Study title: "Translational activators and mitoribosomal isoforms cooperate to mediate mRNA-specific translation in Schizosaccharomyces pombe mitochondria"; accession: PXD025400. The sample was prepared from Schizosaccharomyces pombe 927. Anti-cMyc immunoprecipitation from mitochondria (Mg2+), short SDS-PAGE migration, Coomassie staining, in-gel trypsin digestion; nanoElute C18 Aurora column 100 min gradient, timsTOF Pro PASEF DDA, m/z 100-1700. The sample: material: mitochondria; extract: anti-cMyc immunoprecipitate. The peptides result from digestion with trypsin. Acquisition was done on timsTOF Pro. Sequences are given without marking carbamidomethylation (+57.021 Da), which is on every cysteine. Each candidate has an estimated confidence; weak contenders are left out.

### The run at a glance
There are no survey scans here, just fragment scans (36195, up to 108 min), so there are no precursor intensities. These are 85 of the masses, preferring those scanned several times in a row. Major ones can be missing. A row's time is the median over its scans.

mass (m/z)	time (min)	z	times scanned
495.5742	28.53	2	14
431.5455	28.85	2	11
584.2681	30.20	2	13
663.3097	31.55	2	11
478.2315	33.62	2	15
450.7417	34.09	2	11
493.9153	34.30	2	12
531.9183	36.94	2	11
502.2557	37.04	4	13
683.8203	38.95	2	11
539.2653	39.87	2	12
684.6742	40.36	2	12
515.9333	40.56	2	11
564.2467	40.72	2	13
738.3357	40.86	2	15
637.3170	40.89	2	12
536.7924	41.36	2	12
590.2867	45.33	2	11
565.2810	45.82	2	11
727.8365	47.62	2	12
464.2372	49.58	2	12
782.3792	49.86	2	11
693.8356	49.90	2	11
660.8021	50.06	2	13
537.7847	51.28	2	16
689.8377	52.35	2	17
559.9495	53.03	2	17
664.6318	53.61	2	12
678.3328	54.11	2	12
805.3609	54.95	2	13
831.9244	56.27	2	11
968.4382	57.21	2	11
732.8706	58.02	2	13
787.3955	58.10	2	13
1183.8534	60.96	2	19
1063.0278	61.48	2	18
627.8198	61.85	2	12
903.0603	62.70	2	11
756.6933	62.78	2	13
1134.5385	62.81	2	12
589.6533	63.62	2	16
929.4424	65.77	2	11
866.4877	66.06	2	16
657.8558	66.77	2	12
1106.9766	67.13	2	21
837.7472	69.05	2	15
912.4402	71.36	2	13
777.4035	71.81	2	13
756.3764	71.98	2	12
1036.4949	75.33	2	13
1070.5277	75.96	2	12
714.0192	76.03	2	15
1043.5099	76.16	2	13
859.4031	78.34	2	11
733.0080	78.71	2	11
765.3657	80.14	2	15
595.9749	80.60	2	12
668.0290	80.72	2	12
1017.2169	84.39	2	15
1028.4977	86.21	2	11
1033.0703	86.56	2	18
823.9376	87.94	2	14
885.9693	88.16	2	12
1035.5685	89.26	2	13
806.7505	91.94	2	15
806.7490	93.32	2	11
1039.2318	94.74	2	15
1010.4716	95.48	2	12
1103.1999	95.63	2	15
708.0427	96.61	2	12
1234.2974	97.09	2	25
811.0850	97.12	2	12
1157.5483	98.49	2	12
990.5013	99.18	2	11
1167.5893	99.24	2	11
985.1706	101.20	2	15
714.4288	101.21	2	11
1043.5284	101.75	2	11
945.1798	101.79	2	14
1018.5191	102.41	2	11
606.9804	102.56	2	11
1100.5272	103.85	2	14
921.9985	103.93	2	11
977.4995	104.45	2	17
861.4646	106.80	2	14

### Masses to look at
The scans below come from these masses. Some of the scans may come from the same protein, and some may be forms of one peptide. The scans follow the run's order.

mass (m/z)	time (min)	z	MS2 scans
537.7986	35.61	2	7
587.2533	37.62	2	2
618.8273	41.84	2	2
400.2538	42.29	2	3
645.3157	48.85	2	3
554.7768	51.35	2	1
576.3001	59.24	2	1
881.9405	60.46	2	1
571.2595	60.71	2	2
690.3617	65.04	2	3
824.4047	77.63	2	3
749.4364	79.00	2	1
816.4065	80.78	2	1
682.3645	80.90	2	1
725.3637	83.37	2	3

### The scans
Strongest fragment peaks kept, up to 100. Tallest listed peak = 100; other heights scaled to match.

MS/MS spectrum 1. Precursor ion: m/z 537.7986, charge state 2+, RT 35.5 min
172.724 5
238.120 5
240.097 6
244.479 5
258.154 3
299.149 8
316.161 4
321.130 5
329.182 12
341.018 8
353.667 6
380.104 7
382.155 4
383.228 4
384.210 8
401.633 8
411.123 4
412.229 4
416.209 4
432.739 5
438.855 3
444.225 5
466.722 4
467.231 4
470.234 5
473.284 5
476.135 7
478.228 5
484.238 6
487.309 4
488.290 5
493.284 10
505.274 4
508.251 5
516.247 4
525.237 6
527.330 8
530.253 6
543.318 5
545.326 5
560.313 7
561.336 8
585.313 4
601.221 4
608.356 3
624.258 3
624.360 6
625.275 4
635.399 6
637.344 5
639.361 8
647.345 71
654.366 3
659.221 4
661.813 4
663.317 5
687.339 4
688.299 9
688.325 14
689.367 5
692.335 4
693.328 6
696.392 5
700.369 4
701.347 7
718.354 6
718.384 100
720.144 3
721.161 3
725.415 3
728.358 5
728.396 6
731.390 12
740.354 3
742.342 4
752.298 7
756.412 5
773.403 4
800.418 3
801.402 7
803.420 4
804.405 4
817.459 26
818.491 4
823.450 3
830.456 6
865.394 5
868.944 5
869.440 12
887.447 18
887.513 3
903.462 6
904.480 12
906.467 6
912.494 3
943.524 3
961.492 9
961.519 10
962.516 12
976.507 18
Top hit: IGSVASSAVQR
Reliability: firm
From: Uncharacterized protein C21C3.14c (SPBC21C3.14c, Q9P7L0)
Ions assigned: {"y7": 718.384, "y6": 647.345, "y8": 817.459, "y9-NH3": 887.447, "y9": 904.480, "y10 M+1": 962.516, "y10": 961.519, "y7-NH3": 701.347, "y5": 560.313, "y9-NH3(2+)": 444.225, "y4": 473.284, "y7-H2O": 700.369, "y8-NH3": 800.418}

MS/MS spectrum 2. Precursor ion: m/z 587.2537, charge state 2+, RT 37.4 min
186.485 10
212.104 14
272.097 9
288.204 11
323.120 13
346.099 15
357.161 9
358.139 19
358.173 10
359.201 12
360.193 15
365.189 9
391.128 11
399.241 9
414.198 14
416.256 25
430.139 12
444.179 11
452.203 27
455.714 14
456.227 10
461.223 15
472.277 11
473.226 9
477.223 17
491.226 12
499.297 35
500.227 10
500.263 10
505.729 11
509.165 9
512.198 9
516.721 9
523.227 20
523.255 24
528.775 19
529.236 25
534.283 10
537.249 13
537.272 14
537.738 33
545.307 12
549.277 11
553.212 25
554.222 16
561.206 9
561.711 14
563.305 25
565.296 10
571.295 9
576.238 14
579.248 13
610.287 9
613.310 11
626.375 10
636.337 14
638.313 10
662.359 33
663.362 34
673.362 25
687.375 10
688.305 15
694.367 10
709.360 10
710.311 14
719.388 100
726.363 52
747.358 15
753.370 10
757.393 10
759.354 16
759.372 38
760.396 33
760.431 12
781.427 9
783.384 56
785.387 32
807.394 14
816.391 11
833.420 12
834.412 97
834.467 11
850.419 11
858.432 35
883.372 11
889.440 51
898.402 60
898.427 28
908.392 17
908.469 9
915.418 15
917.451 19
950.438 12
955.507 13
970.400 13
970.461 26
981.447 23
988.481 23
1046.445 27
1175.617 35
Top hit: GAM[+15.9949]DGYM[+15.9949]QLR
Reliability: good
From: Uncharacterized protein C21C3.14c (SPBC21C3.14c, Q9P7L0)
Ions assigned: {"y6-CH4SO": 719.388, "y7-CH4SO": 834.412, "y7": 898.402, "y6": 783.384, "y5": 726.363, "y4-CH4SO": 499.297, "y3": 416.256, "y4": 563.305, "y8-CH4SO": 981.447, "y8(2+)": 523.227, "b3-CH4SO": 212.104, "y8-CH4SO(2+)": 491.226, "b5-H2O": 430.139, "y2": 288.204, "b4": 391.128, "y3-NH3": 399.241}

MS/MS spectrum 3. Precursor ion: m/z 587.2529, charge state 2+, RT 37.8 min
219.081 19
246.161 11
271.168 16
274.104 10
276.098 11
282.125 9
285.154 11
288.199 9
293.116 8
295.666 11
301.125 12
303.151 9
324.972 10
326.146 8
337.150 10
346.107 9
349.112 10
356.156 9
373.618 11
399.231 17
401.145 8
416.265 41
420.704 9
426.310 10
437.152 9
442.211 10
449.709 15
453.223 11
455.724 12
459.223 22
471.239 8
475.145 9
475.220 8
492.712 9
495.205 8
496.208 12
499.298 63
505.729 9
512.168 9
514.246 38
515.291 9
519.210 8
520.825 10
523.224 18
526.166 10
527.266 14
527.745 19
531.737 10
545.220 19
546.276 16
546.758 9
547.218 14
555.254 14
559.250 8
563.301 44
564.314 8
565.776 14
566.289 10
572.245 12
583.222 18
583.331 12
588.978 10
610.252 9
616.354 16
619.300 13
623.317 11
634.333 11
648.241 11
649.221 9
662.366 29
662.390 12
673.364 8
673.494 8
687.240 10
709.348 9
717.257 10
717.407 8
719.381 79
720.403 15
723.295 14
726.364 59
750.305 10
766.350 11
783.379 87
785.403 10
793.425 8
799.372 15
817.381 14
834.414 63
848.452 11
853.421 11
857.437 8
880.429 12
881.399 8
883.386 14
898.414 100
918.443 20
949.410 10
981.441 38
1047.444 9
The same precursor as scan 2 and at about the same time. Recurring here: that scan's y2, y3, y4, y5, y6, y7 and y8(2+).
Top hit: GAM[+15.9949]DGYM[+15.9949]QLR
Reliability: firm
From: Uncharacterized protein C21C3.14c (SPBC21C3.14c, Q9P7L0)
Ions assigned: {"y7": 898.414, "y6": 783.379, "y6-CH4SO": 719.381, "y4-CH4SO": 499.298, "y7-CH4SO": 834.414, "y5": 726.364, "y4": 563.301, "y3": 416.265, "y5-CH4SO": 662.366, "y8(2+)": 523.224, "y3-NH3": 399.231, "y4-NH3": 546.276, "y7(2+)": 449.709, "parent-CH4SO(2+)": 555.254, "b6-CH4SO": 547.218, "b3": 276.098, "y6-NH3": 766.350, "y2": 288.199, "y7-NH3": 881.399}

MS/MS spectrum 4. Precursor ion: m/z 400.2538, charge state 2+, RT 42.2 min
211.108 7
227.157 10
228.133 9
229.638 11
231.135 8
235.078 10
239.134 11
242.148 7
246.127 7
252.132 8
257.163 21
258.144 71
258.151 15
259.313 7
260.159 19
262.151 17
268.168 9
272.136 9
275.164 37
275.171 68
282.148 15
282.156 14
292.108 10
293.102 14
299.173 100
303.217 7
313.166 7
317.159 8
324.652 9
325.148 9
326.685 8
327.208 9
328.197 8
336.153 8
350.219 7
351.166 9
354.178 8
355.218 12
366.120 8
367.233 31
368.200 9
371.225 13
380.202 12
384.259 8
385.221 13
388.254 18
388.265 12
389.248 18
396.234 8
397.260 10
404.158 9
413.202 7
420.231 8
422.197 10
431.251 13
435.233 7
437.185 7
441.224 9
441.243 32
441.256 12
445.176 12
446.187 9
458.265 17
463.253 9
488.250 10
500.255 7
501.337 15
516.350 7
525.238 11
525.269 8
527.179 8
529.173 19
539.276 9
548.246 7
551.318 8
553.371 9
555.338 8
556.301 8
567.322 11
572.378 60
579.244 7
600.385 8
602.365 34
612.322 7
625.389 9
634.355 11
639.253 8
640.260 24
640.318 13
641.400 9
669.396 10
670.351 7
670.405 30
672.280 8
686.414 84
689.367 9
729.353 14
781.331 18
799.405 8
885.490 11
Top hit: LNALIQK
Reliability: firm
From: Uncharacterized protein C21C3.14c (SPBC21C3.14c, Q9P7L0)
Ions assigned: {"b3": 299.173, "y6": 686.414, "y2-NH3": 258.144, "y2": 275.171, "y5": 572.378, "y3": 388.254, "b3-NH3": 282.148, "y4": 501.337, "y3-NH3": 371.225, "y6-NH3": 669.396, "b2": 228.133, "b2-NH3": 211.108}

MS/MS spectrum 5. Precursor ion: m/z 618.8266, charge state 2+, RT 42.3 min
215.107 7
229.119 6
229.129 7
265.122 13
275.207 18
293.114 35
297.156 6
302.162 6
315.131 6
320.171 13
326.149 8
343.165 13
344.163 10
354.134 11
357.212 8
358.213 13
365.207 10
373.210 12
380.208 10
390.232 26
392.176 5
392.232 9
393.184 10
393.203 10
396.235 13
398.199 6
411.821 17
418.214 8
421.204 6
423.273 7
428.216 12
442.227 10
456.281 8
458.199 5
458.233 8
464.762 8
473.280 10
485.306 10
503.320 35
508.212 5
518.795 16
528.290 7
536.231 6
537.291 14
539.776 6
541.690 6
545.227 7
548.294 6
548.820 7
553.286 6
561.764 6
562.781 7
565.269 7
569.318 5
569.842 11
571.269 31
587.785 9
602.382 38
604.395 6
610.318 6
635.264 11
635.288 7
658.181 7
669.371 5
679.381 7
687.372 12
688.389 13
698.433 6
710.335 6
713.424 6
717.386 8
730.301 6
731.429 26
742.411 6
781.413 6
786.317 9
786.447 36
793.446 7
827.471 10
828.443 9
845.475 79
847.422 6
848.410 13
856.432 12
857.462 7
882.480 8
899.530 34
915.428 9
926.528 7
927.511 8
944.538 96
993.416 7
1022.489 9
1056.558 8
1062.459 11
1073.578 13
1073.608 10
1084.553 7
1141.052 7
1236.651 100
Top hit: YEVNEVIDKK
Reliability: firm
From: Uncharacterized protein C21C3.14c (SPBC21C3.14c, Q9P7L0)
Ions assigned: {"y8": 944.538, "y7": 845.475, "y5": 602.382, "b2": 293.114, "y4": 503.320, "y6": 731.429, "y3": 390.232, "y2": 275.207, "y9(2+)": 537.291, "a2": 265.122, "y9": 1073.578, "y3-NH3": 373.210, "b5": 635.264, "y7-H2O": 827.471, "int. VNEV": 442.227, "y4-H2O": 485.306, "y7-NH3": 828.443, "y9-NH3": 1056.558, "int. VIDK": 456.281, "y6-H2O(2+)": 357.212, "y8-NH3": 927.511, "y9-H2O(2+)": 528.290, "y8-H2O": 926.528, "parent-NH3(2+)": 610.318, "b7": 847.422, "y6-H2O": 713.424, "b3": 392.176}

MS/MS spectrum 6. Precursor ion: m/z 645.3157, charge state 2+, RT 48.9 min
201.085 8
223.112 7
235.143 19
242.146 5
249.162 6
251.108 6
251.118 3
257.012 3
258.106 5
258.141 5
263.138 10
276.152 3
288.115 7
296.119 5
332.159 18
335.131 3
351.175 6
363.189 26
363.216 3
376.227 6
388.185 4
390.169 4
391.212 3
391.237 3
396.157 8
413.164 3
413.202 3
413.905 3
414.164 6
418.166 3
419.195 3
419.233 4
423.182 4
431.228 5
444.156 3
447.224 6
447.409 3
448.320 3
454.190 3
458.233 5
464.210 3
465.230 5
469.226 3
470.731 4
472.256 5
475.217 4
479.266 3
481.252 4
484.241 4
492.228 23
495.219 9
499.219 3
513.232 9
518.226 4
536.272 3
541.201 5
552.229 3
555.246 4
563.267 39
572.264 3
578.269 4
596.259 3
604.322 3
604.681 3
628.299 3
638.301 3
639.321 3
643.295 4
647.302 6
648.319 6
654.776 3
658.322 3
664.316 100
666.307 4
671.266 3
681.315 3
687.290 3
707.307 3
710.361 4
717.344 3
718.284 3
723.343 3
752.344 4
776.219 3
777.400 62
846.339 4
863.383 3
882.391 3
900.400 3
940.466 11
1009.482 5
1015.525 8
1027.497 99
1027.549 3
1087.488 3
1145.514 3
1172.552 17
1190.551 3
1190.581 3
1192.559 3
Top hit: VYSYITAESEK
Reliability: firm
From: Uncharacterized protein C21C3.14c (SPBC21C3.14c, Q9P7L0)
Ions assigned: {"y6": 664.316, "y9": 1027.497, "y7": 777.400, "y5": 563.267, "y3": 363.189, "y4": 492.228, "a2": 235.143, "b3-H2O": 332.159, "y10-H2O": 1172.552, "y8": 940.466, "b2": 263.138, "b4-H2O": 495.219, "b4": 513.232, "int. AE": 201.085, "int. YSY-H2O": 396.157, "int. YSY": 414.164, "y9-H2O": 1009.482, "int. SYIT": 465.230, "y2-H2O": 258.141, "y8(2+)": 470.731, "y2": 276.152, "y10": 1190.551}

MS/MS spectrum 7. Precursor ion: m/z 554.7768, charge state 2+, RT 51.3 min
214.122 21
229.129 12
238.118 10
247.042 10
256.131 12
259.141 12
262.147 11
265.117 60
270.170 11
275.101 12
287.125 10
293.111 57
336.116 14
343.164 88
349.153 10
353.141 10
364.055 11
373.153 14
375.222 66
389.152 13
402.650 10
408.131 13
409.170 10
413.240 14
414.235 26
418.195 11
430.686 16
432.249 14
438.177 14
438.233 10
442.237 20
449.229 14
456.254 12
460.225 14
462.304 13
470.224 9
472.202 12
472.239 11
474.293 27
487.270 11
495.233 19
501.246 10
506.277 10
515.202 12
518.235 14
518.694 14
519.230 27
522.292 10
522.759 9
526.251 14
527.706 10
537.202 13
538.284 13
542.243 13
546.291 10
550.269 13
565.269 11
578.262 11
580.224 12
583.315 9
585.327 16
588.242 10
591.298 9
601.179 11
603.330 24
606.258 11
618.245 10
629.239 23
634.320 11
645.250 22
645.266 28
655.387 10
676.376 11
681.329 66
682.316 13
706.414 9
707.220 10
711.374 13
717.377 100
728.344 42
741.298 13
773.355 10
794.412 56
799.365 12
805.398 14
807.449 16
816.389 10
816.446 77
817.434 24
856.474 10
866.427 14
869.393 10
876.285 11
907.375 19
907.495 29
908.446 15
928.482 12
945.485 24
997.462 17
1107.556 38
Against scan 5, this peptide measures about 128.10 Da lighter. Recurring here: that scan's b2. Moved by the same mass: that scan's y4 to 375.222 (y3 here), y5 to 474.293 (y4 here), y6 to 603.330 (y5 here), y7 to 717.377 (y6 here), y8 to 816.446 (y7 here).
Top hit: YEVNEVIDK
Reliability: firm
From: Uncharacterized protein C21C3.14c (SPBC21C3.14c, Q9P7L0)
Ions assigned: {"y6": 717.377, "y7": 816.446, "y3": 375.222, "a2": 265.117, "b2": 293.111, "y4": 474.293, "y5": 603.330, "y8": 945.485, "y5-H2O": 585.327, "b2-H2O": 275.101, "int. EVNE": 472.202, "b5-NH3": 618.245}

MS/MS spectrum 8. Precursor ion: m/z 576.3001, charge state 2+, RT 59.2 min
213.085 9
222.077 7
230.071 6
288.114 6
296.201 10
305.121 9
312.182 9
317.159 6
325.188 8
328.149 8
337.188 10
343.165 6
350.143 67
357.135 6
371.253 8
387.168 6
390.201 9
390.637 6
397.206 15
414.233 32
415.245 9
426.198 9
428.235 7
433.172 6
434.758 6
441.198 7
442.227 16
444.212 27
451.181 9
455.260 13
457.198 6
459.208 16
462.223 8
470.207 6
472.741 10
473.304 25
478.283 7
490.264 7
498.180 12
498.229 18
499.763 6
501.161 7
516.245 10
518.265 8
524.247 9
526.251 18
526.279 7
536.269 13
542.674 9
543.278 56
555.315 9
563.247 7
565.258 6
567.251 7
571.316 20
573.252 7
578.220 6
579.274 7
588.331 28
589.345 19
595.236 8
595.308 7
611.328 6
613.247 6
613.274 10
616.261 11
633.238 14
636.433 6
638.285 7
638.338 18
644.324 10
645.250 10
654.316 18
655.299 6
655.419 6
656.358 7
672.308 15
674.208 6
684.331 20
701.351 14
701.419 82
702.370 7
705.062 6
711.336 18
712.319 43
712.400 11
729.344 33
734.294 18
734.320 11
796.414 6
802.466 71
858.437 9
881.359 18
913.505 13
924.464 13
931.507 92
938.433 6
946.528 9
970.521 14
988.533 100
Top hit: YGETLDNVIK
Reliability: firm
From: Uncharacterized protein C21C3.14c (SPBC21C3.14c, Q9P7L0)
Ions assigned: {"y9": 988.533, "y8": 931.507, "y6": 701.419, "y7": 802.466, "y5": 588.331, "y4": 473.304, "y5-NH3": 571.316, "int. LDNV": 442.227, "int. ETLD": 459.208, "y9-H2O": 970.521, "y8-H2O": 913.505, "b4": 451.181, "b4-H2O": 433.172}

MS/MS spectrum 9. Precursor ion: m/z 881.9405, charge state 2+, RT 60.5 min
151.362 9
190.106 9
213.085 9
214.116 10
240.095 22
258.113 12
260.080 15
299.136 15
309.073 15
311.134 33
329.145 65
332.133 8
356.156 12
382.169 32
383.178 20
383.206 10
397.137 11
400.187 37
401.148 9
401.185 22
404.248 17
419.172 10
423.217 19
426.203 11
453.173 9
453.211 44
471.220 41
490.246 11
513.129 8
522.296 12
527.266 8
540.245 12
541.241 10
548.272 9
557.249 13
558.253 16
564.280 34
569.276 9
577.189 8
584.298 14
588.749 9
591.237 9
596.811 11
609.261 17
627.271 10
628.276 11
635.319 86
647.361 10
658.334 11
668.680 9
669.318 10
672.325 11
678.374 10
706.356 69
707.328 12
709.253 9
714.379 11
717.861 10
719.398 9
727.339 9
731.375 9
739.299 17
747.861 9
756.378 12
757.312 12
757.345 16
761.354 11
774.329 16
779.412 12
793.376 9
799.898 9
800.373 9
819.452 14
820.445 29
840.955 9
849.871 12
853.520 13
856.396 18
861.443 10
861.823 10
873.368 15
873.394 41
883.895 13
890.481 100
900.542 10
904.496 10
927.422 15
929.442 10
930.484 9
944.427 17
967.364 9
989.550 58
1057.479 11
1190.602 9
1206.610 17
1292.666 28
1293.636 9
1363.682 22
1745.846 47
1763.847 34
Top hit: EQAAASSEVALAACSGIK
Reliability: firm
From: Uncharacterized protein C21C3.14c (SPBC21C3.14c, Q9P7L0)
Ions assigned: {"y9": 890.481, "y6": 635.319, "y7": 706.356, "b3": 329.145, "y10": 989.550, "b5-H2O": 453.211, "b5": 471.220, "b9": 873.394, "b4": 400.187, "y5": 564.280, "b3-H2O": 311.134, "b4-H2O": 382.169, "y13": 1292.666, "b2-H2O": 240.095, "y14": 1363.682, "b10": 944.427, "y4": 404.248, "b8": 774.329, "b6": 558.253, "b10-NH3": 927.422, "y8": 819.452, "b8-NH3": 757.312, "b6-H2O": 540.245, "b2": 258.113, "b7-H2O": 627.271, "y15(2+)": 717.861}

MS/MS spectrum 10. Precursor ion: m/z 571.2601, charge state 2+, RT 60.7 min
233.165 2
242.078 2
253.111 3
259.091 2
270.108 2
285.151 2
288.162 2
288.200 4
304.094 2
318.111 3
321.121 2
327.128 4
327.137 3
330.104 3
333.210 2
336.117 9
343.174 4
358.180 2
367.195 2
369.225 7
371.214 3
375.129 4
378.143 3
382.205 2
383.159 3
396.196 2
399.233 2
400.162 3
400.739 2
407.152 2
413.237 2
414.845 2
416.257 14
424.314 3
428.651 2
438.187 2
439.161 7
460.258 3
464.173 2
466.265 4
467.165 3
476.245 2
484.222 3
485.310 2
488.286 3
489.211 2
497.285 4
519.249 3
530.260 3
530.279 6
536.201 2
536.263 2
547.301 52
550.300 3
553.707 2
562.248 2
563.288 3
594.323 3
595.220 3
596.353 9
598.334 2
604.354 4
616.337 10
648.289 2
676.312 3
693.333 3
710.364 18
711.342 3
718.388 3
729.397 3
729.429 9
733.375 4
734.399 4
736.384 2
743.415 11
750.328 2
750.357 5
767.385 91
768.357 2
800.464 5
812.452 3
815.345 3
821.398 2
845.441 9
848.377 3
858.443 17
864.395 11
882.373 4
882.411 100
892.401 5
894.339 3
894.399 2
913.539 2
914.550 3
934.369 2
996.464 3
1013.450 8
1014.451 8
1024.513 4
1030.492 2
Top hit: GAMDGYMQLR
Reliability: firm
From: Uncharacterized protein C21C3.14c (SPBC21C3.14c, Q9P7L0)
Ions assigned: {"y7": 882.411, "y6": 767.385, "y4": 547.301, "y5": 710.364, "y3": 416.257, "y7-H2O": 864.395, "int. DGY": 336.117, "y8 M+1": 1014.451, "y8": 1013.450, "y4-NH3": 530.279, "y6-NH3": 750.357, "y2": 288.200, "b4": 375.129, "b6": 595.220, "int. AMD": 318.111, "y5-NH3": 693.333, "int. MDG": 304.094, "y3-NH3": 399.233, "parent-H2O(2+)": 562.248}

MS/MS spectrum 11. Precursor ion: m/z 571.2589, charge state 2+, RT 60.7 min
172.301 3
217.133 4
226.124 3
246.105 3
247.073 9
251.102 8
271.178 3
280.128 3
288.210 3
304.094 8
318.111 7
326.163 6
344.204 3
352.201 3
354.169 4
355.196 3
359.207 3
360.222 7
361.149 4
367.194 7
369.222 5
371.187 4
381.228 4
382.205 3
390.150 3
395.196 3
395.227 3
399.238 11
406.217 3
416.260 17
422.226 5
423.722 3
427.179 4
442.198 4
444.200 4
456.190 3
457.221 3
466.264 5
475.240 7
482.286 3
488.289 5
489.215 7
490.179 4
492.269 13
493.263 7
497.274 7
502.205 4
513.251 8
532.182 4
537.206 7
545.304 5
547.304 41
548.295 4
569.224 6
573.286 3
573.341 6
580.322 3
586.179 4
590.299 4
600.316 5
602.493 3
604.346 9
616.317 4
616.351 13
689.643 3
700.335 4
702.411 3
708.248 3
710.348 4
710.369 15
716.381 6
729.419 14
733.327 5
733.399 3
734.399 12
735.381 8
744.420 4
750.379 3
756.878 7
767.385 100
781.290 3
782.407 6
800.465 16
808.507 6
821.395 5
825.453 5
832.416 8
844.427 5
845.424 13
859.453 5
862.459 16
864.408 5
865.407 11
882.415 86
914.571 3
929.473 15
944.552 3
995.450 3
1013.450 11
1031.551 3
The same precursor as scan 10 and at about the same time. Shared peaks include scan 10's y3, y4, y5, y6, y7 and y8.
Top hit: GAMDGYMQLR
Reliability: firm
From: Uncharacterized protein C21C3.14c (SPBC21C3.14c, Q9P7L0)
Ions assigned: {"y6": 767.385, "y7": 882.415, "y4": 547.304, "y3": 416.260, "y5": 710.369, "y8": 1013.450, "y3-NH3": 399.238, "int. MDG": 304.094, "int. AMD": 318.111, "y7-H2O": 864.408, "y2-NH3": 271.178, "b7-H2O": 708.248, "y8-H2O": 995.450}

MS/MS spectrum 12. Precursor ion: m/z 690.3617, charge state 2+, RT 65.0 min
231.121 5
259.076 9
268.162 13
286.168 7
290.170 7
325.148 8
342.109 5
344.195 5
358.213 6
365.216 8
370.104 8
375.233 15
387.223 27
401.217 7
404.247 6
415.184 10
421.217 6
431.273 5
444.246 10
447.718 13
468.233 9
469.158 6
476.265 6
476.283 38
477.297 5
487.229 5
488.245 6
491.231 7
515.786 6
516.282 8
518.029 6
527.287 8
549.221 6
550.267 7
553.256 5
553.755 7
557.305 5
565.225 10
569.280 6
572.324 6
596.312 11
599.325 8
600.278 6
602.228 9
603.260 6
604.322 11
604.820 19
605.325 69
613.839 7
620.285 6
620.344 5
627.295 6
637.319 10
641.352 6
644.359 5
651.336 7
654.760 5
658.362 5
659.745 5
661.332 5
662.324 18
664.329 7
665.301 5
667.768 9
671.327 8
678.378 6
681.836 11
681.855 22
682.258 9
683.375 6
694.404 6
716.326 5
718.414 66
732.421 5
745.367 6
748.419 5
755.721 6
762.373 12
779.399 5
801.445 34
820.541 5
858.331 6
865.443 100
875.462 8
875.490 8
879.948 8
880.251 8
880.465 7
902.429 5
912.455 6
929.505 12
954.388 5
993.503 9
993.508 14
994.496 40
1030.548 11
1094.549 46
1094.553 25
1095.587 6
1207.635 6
Top hit: ATITQM[+15.9949]IETSIR
Reliability: firm
From: Uncharacterized protein C21C3.14c (SPBC21C3.14c, Q9P7L0)
Ions assigned: {"y7": 865.443, "y5": 605.325, "y6": 718.414, "y4": 476.283, "y7-CH4SO": 801.445, "b4": 387.223, "y9": 1094.553, "parent-NH3(2+)": 681.855, "b6": 662.324, "y3": 375.233, "b3-H2O": 268.162, "y8-CH4SO": 929.505, "y10(2+)": 604.322, "y9-CH4SO": 1030.548, "int. TITQ": 444.246, "y8": 993.503, "y8-H2O(2+)": 488.245, "y10": 1207.635, "y10-CH4SO(2+)": 572.324, "parent-CH4SO(2+)": 658.362}

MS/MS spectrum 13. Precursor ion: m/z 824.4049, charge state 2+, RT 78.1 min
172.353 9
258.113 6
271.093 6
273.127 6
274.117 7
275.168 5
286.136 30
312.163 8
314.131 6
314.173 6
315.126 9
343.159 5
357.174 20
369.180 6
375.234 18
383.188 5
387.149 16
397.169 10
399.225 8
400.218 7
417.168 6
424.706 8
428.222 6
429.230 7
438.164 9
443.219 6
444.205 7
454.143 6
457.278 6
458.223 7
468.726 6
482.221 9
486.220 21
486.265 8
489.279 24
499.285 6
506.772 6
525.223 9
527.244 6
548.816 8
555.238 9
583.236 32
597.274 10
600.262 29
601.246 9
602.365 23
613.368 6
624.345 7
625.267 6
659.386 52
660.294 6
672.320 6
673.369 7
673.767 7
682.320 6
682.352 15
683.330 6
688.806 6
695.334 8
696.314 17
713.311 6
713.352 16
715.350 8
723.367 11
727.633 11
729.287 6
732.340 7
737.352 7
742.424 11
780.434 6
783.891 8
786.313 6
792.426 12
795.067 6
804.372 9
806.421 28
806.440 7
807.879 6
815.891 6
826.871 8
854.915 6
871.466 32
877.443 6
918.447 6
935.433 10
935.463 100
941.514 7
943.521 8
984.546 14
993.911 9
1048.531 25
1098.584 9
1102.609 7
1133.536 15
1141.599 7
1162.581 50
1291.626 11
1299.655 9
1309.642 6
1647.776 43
Top hit: ADVAENIEM[+15.9949]GINSIR
Reliability: firm
From: Uncharacterized protein C21C3.14c (SPBC21C3.14c, Q9P7L0)
Ions assigned: {"y8": 935.463, "y6": 659.386, "y10": 1162.581, "b6-NH3": 583.236, "y8-CH4SO": 871.466, "b3": 286.136, "b6": 600.262, "y7": 806.421, "y9": 1048.531, "y4": 489.279, "y5": 602.365, "b5": 486.220, "b4": 357.174, "y3": 375.234, "b7-NH3": 696.314, "b7": 713.352, "y9-CH4SO": 984.546, "y7-CH4SO": 742.424, "y11": 1291.626, "y10-CH4SO": 1098.584, "b7-H2O": 695.334, "a5": 458.223, "y8-NH3": 918.447, "parent-NH3(2+)": 815.891}

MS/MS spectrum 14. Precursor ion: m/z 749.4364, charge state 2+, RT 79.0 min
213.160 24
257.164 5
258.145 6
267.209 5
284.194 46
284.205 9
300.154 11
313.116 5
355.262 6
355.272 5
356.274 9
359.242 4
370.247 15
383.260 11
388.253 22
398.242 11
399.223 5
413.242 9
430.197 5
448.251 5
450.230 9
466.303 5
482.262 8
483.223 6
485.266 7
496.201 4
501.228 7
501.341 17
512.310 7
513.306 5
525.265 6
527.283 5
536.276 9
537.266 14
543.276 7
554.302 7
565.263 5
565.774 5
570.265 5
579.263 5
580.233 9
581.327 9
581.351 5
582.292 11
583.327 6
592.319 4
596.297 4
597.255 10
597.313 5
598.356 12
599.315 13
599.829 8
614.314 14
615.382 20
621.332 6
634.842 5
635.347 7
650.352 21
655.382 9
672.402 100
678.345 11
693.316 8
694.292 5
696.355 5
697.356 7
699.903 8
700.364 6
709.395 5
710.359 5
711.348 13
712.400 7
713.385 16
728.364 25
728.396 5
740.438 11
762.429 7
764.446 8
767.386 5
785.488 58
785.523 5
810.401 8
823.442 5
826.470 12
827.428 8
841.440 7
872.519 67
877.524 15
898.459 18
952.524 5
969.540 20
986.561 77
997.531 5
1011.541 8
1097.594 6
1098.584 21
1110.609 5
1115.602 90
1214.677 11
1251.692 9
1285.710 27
Top hit: VLAVENSLGNLIQK
Reliability: firm
From: Uncharacterized protein C21C3.14c (SPBC21C3.14c, Q9P7L0)
Ions assigned: {"y6": 672.402, "y10": 1115.602, "y9": 986.561, "y8": 872.519, "y7": 785.488, "b3": 284.194, "y12": 1285.710, "b2": 213.160, "y3": 388.253, "y10-NH3": 1098.584, "y9-NH3": 969.540, "y5": 615.382, "y4": 501.341, "b7": 713.385, "y3-H2O": 370.247, "y5-NH3": 598.356, "b8": 826.470, "b4": 383.260, "int. AVE": 300.154, "int. LGNL": 398.242, "parent-H2O(2+)": 740.438, "y11": 1214.677, "int. LAVE": 413.242, "y6-NH3": 655.382, "y13(2+)": 699.903, "b5": 512.310, "y9-NH3(2+)": 485.266, "y12-NH3(2+) M+1": 635.347, "y2-NH3": 258.145, "y10-H2O": 1097.594, "b11": 1110.609, "b7-NH3": 696.355, "a4": 355.272, "b10": 997.531, "y12-NH3(2+)": 634.842}

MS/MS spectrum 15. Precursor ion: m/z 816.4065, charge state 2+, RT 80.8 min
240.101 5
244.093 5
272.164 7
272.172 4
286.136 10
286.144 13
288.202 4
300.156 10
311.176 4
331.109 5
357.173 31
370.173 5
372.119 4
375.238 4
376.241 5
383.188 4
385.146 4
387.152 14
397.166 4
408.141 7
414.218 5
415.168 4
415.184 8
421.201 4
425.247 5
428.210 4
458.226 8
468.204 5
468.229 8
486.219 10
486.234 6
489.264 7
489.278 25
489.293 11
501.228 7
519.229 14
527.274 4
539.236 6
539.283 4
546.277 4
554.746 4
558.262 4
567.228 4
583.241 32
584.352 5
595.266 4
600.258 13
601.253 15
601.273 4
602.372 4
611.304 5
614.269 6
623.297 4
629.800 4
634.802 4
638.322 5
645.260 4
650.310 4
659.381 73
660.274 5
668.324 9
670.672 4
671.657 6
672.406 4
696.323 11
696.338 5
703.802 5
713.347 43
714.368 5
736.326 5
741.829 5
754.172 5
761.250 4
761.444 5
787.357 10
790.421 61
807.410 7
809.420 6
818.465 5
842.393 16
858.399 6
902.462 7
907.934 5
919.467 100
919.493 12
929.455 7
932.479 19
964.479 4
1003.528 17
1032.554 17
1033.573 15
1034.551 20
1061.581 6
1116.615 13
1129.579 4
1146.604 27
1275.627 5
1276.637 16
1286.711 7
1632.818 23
Against scan 13, this peptide measures about 16.00 Da lighter. The peaks in common include scan 13's b4, b5, b6, b7, y3, y4, y5 and y6. Shifted by that mass: scan 13's y7 to 790.421, y8 to 919.467, y9 to 1032.554, y10 to 1146.604, y11 to 1275.627.
Top hit: ADVAENIEMGINSIR
Reliability: firm
From: Uncharacterized protein C21C3.14c (SPBC21C3.14c, Q9P7L0)
Ions assigned: {"y8": 919.467, "y6": 659.381, "y7": 790.421, "b7": 713.347, "b6-NH3": 583.241, "b4": 357.173, "y10": 1146.604, "y4": 489.278, "y9": 1032.554, "b8": 842.393, "b3": 286.144, "b6": 600.258, "b7-NH3": 696.323, "b5": 486.219, "int. VAE": 300.156, "a5": 458.226, "int. DVAE": 415.184, "parent-H2O(2+)": 807.410, "b5-H2O": 468.204, "y5-H2O": 584.352, "y11": 1275.627, "int. EN": 244.093, "y11(2+)": 638.322, "y13-H2O(2+)": 714.368, "y2": 288.202, "y10-NH3": 1129.579, "y11-NH3(2+)": 629.800, "y3": 375.238, "y5": 602.372}

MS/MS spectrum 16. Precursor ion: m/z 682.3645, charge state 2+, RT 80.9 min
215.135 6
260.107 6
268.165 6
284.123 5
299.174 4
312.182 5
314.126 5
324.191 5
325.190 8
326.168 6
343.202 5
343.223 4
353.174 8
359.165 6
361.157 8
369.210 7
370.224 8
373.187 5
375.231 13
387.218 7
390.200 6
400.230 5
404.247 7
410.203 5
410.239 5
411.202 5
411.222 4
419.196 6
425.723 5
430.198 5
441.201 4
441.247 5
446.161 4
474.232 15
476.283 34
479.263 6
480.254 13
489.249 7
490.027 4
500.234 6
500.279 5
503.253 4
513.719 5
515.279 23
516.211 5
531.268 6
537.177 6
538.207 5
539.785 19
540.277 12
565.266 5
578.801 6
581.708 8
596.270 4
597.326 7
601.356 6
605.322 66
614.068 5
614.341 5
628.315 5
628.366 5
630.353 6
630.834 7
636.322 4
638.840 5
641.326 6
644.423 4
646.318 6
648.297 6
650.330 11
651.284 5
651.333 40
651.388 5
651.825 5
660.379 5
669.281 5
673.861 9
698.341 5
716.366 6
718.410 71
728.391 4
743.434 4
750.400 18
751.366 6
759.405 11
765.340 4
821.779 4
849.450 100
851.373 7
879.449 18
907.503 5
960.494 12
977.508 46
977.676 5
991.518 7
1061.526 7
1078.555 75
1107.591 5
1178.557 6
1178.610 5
Compared with scan 12, the neutral mass is about 15.99 Da lighter. Recurring here: that scan's b4, y3, y4, y5 and y6. Shifted by that mass: scan 12's b6 to 646.318, y7 to 849.450, y8 to 977.508, y9 to 1078.555.
Top hit: ATITQMIETSIR
Reliability: firm
From: Uncharacterized protein C21C3.14c (SPBC21C3.14c, Q9P7L0)
Ions assigned: {"y7": 849.450, "y9": 1078.555, "y6": 718.410, "y5": 605.322, "y8": 977.508, "y4": 476.283, "b5": 515.279, "y9(2+)": 539.785, "y8-H2O(2+)": 480.254, "y3": 375.231, "y8-NH3": 960.494, "b7": 759.405, "parent-NH3(2+)": 673.861, "y9-NH3": 1061.526, "b4": 387.218, "y8(2+)": 489.249, "b4-H2O": 369.210, "b3-H2O": 268.165, "b6": 646.318, "y9-NH3(2+)": 531.268, "int. QM": 260.107, "b6-H2O": 628.315, "int. QMI": 373.187}

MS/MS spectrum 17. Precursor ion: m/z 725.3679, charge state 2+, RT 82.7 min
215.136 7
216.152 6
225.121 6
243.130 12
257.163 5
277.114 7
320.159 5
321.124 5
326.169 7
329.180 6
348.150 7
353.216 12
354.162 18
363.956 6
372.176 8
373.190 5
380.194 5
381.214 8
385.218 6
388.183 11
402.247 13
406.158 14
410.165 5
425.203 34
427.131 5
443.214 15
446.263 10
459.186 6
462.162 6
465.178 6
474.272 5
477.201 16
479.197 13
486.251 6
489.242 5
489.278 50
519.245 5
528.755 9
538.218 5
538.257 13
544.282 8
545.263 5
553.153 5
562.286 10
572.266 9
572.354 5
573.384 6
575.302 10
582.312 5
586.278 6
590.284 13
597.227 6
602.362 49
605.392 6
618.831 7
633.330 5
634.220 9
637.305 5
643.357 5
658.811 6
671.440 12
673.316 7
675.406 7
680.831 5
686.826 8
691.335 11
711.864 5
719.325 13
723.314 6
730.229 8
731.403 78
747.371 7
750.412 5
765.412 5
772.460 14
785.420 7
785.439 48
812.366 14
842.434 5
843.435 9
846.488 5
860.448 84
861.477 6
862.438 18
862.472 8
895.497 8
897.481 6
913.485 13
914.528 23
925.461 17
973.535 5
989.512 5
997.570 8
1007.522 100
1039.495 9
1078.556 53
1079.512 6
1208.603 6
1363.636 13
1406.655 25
Top hit: ELEAFEEISNLR
Reliability: firm
From: Uncharacterized protein C21C3.14c (SPBC21C3.14c, Q9P7L0)
Ions assigned: {"y8": 1007.522, "y7": 860.448, "y6": 731.403, "y9": 1078.556, "y4": 489.278, "y5": 602.362, "b4-H2O": 425.203, "b3-H2O": 354.162, "int. EAFE": 477.201, "b4": 443.214, "int. FEE": 406.158, "b5": 590.284, "b6": 719.325, "y3": 402.247, "b2": 243.130, "a6": 691.335, "a5": 562.286, "b5-H2O": 572.266, "b3": 372.176, "a2": 215.136, "b2-H2O": 225.121, "y3-NH3": 385.218, "y8-H2O": 989.512, "int. FEEI": 519.245, "y7-H2O": 842.434}

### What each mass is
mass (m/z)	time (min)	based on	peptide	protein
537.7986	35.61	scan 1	IGSVASSAVQR	SPBC21C3.14c
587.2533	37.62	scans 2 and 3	GAM[+15.9949]DGYM[+15.9949]QLR	SPBC21C3.14c
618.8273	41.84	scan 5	YEVNEVIDKK	SPBC21C3.14c
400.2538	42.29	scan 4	LNALIQK	SPBC21C3.14c
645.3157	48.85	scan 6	VYSYITAESEK	SPBC21C3.14c
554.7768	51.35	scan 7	YEVNEVIDK	SPBC21C3.14c
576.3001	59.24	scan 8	YGETLDNVIK	SPBC21C3.14c
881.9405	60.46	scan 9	EQAAASSEVALAACSGIK	SPBC21C3.14c
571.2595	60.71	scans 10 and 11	GAMDGYMQLR	SPBC21C3.14c
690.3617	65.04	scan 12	ATITQM[+15.9949]IETSIR	SPBC21C3.14c
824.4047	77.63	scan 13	ADVAENIEM[+15.9949]GINSIR	SPBC21C3.14c
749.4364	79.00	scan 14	VLAVENSLGNLIQK	SPBC21C3.14c
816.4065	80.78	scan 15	ADVAENIEMGINSIR	SPBC21C3.14c
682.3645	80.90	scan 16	ATITQMIETSIR	SPBC21C3.14c
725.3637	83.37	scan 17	ELEAFEEISNLR	SPBC21C3.14c

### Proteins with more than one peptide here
- Scans 1, 2, 3, 4, 5, 6, 7, 8, 9, 10, 11, 12, 13, 14, 15, 16 and 17: 12 peptides of Uncharacterized protein C21C3.14c (SPBC21C3.14c, Q9P7L0). These scans cover residues 96-105, 193-202, 211-222, 359-384, 424-456, 465-482, 487-496 and 502-512 of its 841 residues.